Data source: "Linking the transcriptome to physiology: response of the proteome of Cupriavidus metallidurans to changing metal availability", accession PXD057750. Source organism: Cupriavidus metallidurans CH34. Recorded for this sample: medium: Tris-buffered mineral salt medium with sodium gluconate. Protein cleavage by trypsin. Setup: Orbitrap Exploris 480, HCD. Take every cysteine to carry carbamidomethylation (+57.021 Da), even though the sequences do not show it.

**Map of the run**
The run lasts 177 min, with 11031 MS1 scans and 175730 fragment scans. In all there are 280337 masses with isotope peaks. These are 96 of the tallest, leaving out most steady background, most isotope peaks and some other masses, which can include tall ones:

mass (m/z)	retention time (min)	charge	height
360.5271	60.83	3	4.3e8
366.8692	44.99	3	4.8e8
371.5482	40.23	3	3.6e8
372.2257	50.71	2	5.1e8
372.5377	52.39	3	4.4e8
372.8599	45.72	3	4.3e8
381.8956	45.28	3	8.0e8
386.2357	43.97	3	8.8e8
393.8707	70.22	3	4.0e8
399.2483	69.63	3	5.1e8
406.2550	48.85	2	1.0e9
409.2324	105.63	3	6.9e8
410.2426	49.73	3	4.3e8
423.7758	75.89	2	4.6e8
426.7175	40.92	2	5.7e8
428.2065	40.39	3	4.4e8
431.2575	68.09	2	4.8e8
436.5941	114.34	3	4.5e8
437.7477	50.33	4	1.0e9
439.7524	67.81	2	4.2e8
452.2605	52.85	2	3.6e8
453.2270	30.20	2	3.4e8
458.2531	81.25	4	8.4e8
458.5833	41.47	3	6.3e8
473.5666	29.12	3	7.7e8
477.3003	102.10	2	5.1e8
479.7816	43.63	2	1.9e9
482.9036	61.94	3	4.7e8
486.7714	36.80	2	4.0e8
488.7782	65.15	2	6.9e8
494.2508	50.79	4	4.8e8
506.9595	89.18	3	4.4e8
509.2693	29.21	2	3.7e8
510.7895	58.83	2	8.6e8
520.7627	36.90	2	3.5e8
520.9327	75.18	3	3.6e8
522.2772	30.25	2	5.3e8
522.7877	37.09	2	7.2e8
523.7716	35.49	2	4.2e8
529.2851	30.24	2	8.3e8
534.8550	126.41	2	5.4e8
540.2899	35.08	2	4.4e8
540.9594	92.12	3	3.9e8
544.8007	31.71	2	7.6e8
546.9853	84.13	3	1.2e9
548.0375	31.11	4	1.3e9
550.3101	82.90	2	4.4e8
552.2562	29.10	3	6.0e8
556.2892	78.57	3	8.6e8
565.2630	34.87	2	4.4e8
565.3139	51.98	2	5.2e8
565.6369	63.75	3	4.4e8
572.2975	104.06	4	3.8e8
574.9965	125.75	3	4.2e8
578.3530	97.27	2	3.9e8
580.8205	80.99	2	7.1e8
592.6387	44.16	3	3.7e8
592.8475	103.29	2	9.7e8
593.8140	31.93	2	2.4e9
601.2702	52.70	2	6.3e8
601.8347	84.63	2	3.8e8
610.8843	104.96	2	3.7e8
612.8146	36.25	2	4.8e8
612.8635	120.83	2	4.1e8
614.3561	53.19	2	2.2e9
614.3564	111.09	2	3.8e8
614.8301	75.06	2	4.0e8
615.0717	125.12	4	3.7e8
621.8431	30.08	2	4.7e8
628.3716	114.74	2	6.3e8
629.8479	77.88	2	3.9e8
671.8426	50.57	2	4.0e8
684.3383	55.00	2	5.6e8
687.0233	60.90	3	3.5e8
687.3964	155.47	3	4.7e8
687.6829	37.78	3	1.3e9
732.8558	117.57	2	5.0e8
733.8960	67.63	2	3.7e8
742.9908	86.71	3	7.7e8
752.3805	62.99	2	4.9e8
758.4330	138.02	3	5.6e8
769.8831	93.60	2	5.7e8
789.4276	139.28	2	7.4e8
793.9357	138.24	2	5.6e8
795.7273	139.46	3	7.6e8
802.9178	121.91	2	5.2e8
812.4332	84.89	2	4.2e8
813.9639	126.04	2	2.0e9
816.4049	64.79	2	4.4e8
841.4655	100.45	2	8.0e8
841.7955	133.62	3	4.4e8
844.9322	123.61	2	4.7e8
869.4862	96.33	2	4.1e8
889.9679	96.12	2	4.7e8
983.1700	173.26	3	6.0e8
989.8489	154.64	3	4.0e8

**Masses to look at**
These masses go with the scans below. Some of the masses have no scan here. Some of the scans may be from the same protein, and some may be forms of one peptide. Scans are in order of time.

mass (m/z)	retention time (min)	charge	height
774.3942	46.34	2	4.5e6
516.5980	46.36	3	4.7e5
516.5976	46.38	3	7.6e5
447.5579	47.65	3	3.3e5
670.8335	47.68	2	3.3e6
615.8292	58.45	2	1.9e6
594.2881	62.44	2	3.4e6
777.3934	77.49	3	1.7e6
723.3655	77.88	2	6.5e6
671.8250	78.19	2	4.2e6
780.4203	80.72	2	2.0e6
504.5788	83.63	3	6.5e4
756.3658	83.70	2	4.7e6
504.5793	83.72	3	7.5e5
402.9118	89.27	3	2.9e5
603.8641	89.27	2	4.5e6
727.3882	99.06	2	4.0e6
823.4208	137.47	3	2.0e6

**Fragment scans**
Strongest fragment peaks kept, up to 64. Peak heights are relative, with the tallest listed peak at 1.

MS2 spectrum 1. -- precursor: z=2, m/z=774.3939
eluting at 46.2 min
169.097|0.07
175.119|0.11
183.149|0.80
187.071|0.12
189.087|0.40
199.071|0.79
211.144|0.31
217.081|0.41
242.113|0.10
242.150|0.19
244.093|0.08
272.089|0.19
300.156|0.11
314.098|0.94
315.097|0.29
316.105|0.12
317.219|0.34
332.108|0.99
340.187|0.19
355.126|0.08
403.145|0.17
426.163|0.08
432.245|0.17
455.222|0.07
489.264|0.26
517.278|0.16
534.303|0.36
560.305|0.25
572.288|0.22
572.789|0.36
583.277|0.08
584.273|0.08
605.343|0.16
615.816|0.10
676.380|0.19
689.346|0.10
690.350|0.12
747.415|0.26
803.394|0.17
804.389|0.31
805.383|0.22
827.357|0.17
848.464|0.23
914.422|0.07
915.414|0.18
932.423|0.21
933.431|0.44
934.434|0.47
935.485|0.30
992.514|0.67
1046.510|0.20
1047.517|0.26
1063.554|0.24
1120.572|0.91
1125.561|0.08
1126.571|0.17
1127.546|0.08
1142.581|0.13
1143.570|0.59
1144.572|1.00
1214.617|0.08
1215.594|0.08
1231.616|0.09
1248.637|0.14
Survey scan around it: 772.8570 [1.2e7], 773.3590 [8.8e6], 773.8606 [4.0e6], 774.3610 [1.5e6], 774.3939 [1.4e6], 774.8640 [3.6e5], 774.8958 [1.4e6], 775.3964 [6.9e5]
Possible peptides: {"ADIQGAGSTAAAPVYR": 0.99}
Source protein: Phosphate-binding protein PstS (pstS, Q1LBF4)
Peaks accounted for: {"y1": 175.119, "b2": 187.071, "b3": 300.156, "y4-NH3": 517.278, "y4": 534.303, "y5": 605.343, "y13-H2O++": 615.816, "y6": 676.380, "y7": 747.415, "y8": 848.464, "y9": 935.485, "y10": 992.514, "y11": 1063.554, "y12": 1120.572, "y13-NH3": 1231.616, "y13": 1248.637}

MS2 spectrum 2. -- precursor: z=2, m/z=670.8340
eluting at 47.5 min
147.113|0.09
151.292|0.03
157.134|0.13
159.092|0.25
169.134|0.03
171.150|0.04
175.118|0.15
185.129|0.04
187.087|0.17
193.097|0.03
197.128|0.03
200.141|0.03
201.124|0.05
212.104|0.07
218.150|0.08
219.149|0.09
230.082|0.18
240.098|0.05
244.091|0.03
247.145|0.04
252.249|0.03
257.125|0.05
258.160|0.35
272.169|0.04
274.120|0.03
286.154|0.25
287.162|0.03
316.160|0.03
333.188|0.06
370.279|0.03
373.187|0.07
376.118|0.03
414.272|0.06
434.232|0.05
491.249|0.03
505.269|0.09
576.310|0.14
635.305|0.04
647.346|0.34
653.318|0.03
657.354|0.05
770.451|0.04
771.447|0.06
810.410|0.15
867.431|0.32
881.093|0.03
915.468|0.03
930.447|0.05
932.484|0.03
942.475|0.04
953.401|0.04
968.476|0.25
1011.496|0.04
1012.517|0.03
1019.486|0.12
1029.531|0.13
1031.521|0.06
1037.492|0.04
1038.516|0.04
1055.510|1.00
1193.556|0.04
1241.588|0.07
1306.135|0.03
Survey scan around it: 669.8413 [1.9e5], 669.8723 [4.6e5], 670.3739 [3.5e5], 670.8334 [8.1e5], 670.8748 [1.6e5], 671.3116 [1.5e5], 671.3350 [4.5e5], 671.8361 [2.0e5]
Possible peptides: {"VWSTGYAAATGTR": 0.99}
Source protein: Phosphate-binding protein PstS (pstS, Q1LBF4)
Peaks accounted for: {"imm(W)": 159.092, "y1": 175.118, "a2": 258.160, "int(WS)": 274.120, "b2": 286.154, "y3-NH3": 316.160, "y3": 333.188, "b3": 373.187, "y4": 434.232, "y5": 505.269, "y6": 576.310, "y7": 647.346, "y8": 810.410, "y9": 867.431, "y10": 968.476, "y11-H2O": 1037.492, "y11": 1055.510, "y12": 1241.588}

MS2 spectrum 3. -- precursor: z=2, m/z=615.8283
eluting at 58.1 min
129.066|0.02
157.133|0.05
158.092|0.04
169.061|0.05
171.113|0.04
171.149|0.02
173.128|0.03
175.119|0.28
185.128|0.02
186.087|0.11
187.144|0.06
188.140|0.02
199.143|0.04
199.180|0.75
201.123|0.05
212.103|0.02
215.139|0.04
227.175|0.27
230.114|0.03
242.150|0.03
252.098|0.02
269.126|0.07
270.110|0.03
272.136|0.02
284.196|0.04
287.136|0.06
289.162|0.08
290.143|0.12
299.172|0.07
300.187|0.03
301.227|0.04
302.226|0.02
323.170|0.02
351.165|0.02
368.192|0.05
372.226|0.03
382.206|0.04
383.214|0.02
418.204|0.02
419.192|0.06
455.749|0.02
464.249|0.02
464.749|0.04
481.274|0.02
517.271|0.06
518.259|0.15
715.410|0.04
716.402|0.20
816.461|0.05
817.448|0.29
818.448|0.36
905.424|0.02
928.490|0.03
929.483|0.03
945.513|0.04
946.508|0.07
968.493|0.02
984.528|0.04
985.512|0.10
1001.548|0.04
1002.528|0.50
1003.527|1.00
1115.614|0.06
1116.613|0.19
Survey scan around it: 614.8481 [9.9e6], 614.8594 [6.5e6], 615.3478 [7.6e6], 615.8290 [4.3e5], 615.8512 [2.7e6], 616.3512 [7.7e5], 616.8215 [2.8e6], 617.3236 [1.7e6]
Possible peptides: unknown
Some peaks fit a peptide that may have been co-isolated: ILGQTVVVENR [z=2] - y1 175.119, b2 227.175, b3 284.196, y2 289.162, y3 418.204, y4 517.271, y6 715.410, y7 816.461

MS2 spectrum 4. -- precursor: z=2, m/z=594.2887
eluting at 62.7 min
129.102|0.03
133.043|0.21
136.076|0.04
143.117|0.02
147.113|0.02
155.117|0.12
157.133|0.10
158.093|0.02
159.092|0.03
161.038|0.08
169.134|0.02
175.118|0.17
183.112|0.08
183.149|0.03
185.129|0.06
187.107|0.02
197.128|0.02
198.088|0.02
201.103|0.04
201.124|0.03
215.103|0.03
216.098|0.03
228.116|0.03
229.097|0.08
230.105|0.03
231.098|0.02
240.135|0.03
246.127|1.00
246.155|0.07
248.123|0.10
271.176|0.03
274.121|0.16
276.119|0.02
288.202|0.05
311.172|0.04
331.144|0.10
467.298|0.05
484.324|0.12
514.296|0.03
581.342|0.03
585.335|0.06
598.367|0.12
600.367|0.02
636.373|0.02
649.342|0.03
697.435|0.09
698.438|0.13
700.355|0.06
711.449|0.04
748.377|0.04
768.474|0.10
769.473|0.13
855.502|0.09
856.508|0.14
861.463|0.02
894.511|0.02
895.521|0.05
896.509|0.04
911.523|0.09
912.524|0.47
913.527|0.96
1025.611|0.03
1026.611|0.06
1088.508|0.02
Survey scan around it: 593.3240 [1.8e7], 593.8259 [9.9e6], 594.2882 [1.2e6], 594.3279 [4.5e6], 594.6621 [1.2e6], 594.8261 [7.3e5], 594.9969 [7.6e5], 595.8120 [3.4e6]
Possible peptides: {"VDSWDAPEIR": 0.90}
Source protein: Phosphate-binding protein PstS (pstS, Q1LBF4)
Peaks accounted for: {"y1-NH3": 158.093, "imm(W)": 159.092, "y1": 175.118, "a2": 187.107, "b2": 215.103, "y2-NH3": 271.176, "y2": 288.202, "y4": 514.296, "y5": 585.335, "y6": 700.355, "y9": 1088.508}
Likely interfering peptide: CLGSAVNPVLR [z=2] - b2 274.121, b3 331.144, y4 484.324, y5 598.367, y6 697.435, y7 768.474, y8 855.502, y9 912.524, y10 1025.611

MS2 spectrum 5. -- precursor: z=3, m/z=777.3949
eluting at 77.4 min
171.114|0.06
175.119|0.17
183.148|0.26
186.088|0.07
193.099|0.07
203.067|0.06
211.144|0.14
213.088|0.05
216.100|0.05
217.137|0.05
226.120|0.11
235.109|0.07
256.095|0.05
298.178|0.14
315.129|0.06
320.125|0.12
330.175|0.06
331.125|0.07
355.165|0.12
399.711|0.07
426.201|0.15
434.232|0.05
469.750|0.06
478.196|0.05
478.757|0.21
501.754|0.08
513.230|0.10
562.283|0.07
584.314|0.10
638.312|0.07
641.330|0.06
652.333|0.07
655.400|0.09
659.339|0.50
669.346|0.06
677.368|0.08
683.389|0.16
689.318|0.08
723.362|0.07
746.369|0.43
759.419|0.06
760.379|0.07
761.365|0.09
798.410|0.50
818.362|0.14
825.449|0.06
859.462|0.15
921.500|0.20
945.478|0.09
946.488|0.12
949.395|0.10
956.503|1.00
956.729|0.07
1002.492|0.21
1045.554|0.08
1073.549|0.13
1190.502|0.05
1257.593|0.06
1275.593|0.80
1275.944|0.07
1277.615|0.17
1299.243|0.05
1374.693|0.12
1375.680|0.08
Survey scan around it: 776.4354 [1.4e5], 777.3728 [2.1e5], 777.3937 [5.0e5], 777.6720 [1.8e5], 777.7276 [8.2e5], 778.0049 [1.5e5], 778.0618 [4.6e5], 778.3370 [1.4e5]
Possible peptides: {"IREGQVDFGASDVPLSPQEASK": 0.99}
Source protein: Phosphate-binding protein PstS (pstS, Q1LBF4)
Peaks accounted for: {"int(PL-CO)": 183.148, "int(GQ)": 186.088, "int(SD)": 203.067, "int(PL)": 211.144, "int(PQ)": 226.120, "int(PLS)": 298.178, "int(EGQ)": 315.129, "int(DFG)": 320.125, "y6++": 330.175, "int(GASD)": 331.125, "b7++": 399.711, "int(PQEA)": 426.201, "y4": 434.232, "y9-H2O++": 469.750, "y9++": 478.757, "b9++": 501.754, "int(PQEAS)": 513.230, "y5": 562.283, "b5": 584.314, "b12++": 638.312, "y6-H2O": 641.330, "int(PLSPQE)": 652.333, "y6": 659.339, "b6": 683.389, "y7": 746.369, "b7": 798.410, "y8": 859.462, "b8": 945.478, "y9": 956.503, "b9": 1002.492, "b10": 1073.549, "b12-H2O": 1257.593, "b12": 1275.593}

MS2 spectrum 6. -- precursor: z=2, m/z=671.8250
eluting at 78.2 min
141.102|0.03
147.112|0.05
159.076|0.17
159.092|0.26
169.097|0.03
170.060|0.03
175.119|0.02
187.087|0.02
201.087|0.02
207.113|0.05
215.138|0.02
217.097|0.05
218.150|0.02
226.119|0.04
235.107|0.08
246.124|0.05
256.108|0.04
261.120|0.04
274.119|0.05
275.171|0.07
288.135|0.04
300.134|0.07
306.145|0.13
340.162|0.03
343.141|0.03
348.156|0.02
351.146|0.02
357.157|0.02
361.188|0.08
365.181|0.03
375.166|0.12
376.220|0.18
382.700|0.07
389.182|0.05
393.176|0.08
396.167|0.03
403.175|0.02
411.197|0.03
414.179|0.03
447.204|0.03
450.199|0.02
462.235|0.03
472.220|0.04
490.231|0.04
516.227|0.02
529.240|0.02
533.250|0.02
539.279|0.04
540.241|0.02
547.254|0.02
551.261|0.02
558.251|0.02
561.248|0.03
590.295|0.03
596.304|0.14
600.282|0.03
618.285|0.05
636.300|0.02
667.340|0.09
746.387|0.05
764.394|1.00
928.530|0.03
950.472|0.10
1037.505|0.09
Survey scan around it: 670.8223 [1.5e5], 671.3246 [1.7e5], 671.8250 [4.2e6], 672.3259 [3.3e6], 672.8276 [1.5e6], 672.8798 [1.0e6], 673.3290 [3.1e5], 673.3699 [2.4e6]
Possible peptides: {"SAFSWPAGYTGAK": 0.99}
Source protein: Phosphate-binding protein PstS (pstS, Q1LBF4)
Peaks accounted for: {"int(PA-CO)": 141.102, "y1": 147.112, "b2": 159.076, "imm(W)": 159.092, "int(PA)": 169.097, "int(FS-CO)": 207.113, "int(FS-H2O)": 217.097, "y2": 218.150, "int(PAG)": 226.119, "int(FS)": 235.107, "int(SW-CO)": 246.124, "int(SW-H2O)": 256.108, "int(SW)": 274.119, "y3": 275.171, "b3-H2O": 288.135, "b3": 306.145, "a4": 365.181, "b4-H2O": 375.166, "y4": 376.220, "y8++": 382.700, "int(PAGY)": 389.182, "b4": 393.176, "int(PAGYT)": 490.231, "y5": 539.279, "int(PAGYTG)": 547.254, "b5-H2O": 561.248, "y6": 596.304, "y7": 667.340, "y8-H2O": 746.387, "y8": 764.394, "y9": 950.472, "y10": 1037.505}

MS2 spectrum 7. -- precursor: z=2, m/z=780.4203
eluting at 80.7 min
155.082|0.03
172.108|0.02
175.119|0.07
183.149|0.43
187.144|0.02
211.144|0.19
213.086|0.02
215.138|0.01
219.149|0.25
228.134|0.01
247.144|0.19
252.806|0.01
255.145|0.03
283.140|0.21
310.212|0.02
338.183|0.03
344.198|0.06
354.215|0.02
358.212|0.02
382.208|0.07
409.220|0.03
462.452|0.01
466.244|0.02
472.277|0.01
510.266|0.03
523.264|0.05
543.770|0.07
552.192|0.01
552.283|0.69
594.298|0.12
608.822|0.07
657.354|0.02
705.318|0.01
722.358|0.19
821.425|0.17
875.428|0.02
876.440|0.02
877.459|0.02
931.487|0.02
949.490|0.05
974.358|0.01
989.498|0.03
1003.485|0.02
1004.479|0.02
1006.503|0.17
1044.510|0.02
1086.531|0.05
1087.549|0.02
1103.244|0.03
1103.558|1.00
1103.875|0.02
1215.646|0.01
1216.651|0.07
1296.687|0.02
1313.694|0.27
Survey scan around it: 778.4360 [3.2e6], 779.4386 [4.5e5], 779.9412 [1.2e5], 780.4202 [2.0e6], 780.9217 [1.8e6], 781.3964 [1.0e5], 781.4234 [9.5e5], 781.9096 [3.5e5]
Possible peptides: {"FVPLPGQVQANAYR": 0.99}
Source protein: Phosphate-binding protein PstS (pstS, Q1LBF4)
Peaks accounted for: {"int(PG)": 155.082, "y1": 175.119, "int(PL-CO)": 183.149, "int(PL)": 211.144, "a2": 219.149, "int(QV)": 228.134, "b2": 247.144, "int(PGQ)": 283.140, "int(VPL)": 310.212, "y2": 338.183, "b3": 344.198, "int(PGQV)": 382.208, "y3": 409.220, "int(PGQVQ)": 510.266, "y4": 523.264, "y10-NH3++": 543.770, "y10++": 552.283, "y5": 594.298, "y11++": 608.822, "y12++": 657.354, "y6": 722.358, "y7": 821.425, "y8": 949.490, "y9": 1006.503, "y10-NH3": 1086.531, "y10": 1103.558, "y11": 1216.651, "y12": 1313.694}

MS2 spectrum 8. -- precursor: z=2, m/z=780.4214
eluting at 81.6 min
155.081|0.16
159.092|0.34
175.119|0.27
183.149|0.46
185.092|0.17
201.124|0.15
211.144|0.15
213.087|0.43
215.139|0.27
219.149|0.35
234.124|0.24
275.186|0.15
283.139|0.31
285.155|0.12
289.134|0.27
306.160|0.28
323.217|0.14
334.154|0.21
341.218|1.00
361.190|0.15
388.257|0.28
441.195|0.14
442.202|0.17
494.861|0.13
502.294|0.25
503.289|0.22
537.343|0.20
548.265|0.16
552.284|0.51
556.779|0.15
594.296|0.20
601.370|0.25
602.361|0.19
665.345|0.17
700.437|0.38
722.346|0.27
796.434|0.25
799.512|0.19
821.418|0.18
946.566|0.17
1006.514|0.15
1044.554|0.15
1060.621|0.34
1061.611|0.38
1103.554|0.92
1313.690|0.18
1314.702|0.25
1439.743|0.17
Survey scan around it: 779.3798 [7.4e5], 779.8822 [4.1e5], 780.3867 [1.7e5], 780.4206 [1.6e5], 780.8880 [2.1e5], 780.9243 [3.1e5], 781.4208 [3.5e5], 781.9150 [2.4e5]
Same precursor as scan 7. Recurring here: scan 7's y1, y5, y6, y7, y9, y10, y10++ and y12.
Possible peptides: {"FVPLPGQVQANAYR": 0.99}
Source protein: Phosphate-binding protein PstS (pstS, Q1LBF4)
Peaks accounted for: {"y1": 175.119, "a2": 219.149, "int(PGQ)": 283.139, "int(GQV)": 285.155, "y10++": 552.284, "y5": 594.296, "y6": 722.346, "y7": 821.418, "y9": 1006.514, "y10": 1103.554, "y12": 1313.690, "y12 13C": 1314.702}

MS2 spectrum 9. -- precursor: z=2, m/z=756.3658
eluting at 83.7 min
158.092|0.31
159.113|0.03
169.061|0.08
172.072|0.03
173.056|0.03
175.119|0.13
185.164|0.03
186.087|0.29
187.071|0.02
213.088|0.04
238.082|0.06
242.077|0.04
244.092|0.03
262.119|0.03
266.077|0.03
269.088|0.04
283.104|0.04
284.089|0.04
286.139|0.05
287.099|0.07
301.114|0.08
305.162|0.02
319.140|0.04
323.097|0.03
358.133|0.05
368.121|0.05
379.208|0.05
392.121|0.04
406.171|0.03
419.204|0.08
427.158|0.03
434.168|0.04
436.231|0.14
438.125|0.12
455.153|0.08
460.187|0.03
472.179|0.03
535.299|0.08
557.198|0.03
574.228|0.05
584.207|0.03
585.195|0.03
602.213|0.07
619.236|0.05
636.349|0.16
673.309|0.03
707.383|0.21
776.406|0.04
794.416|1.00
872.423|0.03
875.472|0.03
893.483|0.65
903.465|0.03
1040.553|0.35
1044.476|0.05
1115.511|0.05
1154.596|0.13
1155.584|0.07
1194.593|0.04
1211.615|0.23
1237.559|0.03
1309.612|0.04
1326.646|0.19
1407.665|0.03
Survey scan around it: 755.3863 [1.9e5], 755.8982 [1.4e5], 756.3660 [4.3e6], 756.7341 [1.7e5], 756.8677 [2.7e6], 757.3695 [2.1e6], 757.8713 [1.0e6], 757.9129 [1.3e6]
Possible peptides: {"NADGNFVSATVGGFR": 0.99}
Source protein: Phosphate-binding protein PstS (pstS, Q1LBF4)
Peaks accounted for: {"a2": 158.092, "b2-NH3": 169.061, "int(GN)": 172.072, "int(DG)": 173.056, "y1": 175.119, "b2": 186.087, "int(AD)": 187.071, "int(ADG)": 244.092, "int(NF)": 262.119, "b3-H2O": 283.104, "b3-NH3": 284.089, "int(DGN)": 287.099, "b3": 301.114, "y2-NH3": 305.162, "int(GNF)": 319.140, "b4": 358.133, "y3": 379.208, "y4-NH3": 419.204, "int(DGNF)": 434.168, "y4": 436.231, "b5-NH3": 455.153, "b5": 472.179, "y5": 535.299, "y6": 636.349, "y7": 707.383, "y8-H2O": 776.406, "y8": 794.416, "y9-H2O": 875.472, "y9": 893.483, "y10": 1040.553, "b12-H2O": 1115.511, "y11": 1154.596, "y12-NH3": 1194.593, "y12": 1211.615, "y13-NH3": 1309.612, "y13": 1326.646}

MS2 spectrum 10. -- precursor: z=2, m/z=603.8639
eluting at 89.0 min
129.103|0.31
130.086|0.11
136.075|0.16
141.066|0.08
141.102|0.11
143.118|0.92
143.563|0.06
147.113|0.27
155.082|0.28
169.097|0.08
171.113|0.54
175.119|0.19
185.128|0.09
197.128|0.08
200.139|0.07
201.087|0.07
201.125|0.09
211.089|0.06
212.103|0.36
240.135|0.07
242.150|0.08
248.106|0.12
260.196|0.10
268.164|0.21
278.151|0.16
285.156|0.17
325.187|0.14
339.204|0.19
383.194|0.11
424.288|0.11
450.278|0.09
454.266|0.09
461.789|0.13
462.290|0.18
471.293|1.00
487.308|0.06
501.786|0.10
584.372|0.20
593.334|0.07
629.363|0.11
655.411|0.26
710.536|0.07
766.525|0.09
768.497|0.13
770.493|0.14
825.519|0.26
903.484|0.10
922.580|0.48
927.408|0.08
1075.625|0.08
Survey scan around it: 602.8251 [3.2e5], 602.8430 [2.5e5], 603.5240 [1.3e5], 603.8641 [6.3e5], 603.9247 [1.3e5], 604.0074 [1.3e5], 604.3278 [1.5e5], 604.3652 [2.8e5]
Possible peptides: {"AVNPGLALPNLK": 0.99}
Source protein: Phosphate-binding protein PstS (pstS, Q1LBF4)
Peaks accounted for: {"y1-H2O": 129.103, "y1-NH3": 130.086, "a2": 143.118, "y1": 147.113, "int(PG)": 155.082, "b2": 171.113, "int(LA)": 185.128, "int(NP)": 212.103, "int(GLA)": 242.150, "y2": 260.196, "int(PGL)": 268.164, "b3": 285.156, "int(LPN)": 325.187, "int(PGLA)": 339.204, "y4-NH3": 454.266, "y9++": 461.789, "y4": 471.293, "y5": 584.372, "y6": 655.411, "y7": 768.497, "y8": 825.519, "y9": 922.580}

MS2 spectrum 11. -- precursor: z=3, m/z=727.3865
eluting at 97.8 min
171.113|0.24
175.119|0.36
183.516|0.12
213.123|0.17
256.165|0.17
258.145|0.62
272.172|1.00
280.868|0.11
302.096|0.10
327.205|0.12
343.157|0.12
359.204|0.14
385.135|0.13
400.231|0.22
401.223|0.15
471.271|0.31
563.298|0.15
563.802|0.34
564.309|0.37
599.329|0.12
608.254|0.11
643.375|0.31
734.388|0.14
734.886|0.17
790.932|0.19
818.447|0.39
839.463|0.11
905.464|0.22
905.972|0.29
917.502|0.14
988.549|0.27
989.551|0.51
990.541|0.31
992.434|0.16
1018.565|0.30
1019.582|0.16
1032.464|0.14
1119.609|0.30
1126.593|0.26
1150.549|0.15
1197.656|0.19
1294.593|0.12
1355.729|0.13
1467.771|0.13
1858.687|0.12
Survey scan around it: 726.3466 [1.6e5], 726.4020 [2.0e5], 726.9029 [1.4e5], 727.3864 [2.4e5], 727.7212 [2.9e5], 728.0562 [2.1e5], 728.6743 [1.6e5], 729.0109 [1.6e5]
Possible peptides: {"SGLIGGDLPNHTTVFTVAPGAR": 0.99}
Source protein: Membrane protein insertase YidC (yidC, Q1LH91)
Peaks accounted for: {"y1": 175.119, "b3": 258.145, "y4": 400.231, "y5": 471.271, "y14++": 734.388, "y14++ 13C": 734.886, "y15++": 790.932, "y8": 818.447, "y18++": 905.464, "y18++ 13C": 905.972, "y10": 1018.565, "y11": 1119.609, "y14": 1467.771}

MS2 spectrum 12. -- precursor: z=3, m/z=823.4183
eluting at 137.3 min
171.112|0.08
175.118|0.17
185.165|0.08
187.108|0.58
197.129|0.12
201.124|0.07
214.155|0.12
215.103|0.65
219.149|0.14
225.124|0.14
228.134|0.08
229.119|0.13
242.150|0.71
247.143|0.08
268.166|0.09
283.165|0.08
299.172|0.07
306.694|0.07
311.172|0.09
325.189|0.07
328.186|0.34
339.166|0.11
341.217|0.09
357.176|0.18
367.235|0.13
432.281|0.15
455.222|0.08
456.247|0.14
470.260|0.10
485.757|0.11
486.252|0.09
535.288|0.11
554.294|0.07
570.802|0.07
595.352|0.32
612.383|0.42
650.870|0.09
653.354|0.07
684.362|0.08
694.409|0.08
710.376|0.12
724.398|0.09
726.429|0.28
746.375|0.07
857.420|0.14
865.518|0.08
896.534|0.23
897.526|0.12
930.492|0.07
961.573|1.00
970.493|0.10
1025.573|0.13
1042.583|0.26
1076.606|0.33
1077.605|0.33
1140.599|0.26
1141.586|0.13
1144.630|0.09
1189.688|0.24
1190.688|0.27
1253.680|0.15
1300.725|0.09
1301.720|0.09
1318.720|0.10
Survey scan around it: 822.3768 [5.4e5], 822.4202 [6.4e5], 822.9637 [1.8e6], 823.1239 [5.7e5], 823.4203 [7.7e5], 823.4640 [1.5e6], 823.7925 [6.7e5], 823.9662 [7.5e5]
Possible peptides: {"GAIGYVDYNYVLDEGLNPVQLR": 0.90}
Source protein: Phosphate-binding protein PstS (pstS, Q1LBF4)
Peaks accounted for: {"y1": 175.118, "a3": 214.155, "b3": 242.150, "b4": 299.172, "y5++": 306.694, "int(NPV)": 311.172, "int(LNP)": 325.189, "int(VQL)": 341.217, "y10++": 570.802, "y5-NH3": 595.352, "y5": 612.383, "y6": 726.429, "y8": 896.534, "y9": 1025.573, "y10": 1140.599, "y11": 1253.680}
Likely interfering peptide: DVIQLDPGLVYTALK [z=2] - b2 215.103, b3 328.186, y4 432.281, b4 456.247, y6 694.409, y9 961.573, y11 1189.688

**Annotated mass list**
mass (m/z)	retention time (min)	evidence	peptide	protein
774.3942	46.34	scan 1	ADIQGAGSTAAAPVYR	pstS
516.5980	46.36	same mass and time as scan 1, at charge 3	ADIQGAGSTAAAPVYR	pstS
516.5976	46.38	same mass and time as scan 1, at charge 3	ADIQGAGSTAAAPVYR	pstS
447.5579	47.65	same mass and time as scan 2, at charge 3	VWSTGYAAATGTR	pstS
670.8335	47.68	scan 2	VWSTGYAAATGTR	pstS
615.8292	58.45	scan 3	no label	-
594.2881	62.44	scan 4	VDSWDAPEIR	pstS
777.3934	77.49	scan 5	IREGQVDFGASDVPLSPQEASK	pstS
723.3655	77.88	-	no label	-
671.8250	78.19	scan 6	SAFSWPAGYTGAK	pstS
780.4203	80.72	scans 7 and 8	FVPLPGQVQANAYR	pstS
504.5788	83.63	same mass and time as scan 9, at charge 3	NADGNFVSATVGGFR	pstS
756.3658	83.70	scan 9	NADGNFVSATVGGFR	pstS
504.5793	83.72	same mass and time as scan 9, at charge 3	NADGNFVSATVGGFR	pstS
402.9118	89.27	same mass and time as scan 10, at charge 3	AVNPGLALPNLK	pstS
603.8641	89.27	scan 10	AVNPGLALPNLK	pstS
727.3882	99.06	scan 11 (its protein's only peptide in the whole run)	SGLIGGDLPNHTTVFTVAPGAR	yidC (rests on one peptide)
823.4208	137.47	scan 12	GAIGYVDYNYVLDEGLNPVQLR	pstS

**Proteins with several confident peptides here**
- Scans 1, 2, 4, 5, 6, 7, 8, 9, 10 and 12: 9 peptides of Phosphate-binding protein PstS (pstS, Q1LBF4). These scans cover residues 22-50, 65-86, 128-149, 184-196, 210-246 and 316-329 of its 355 residues.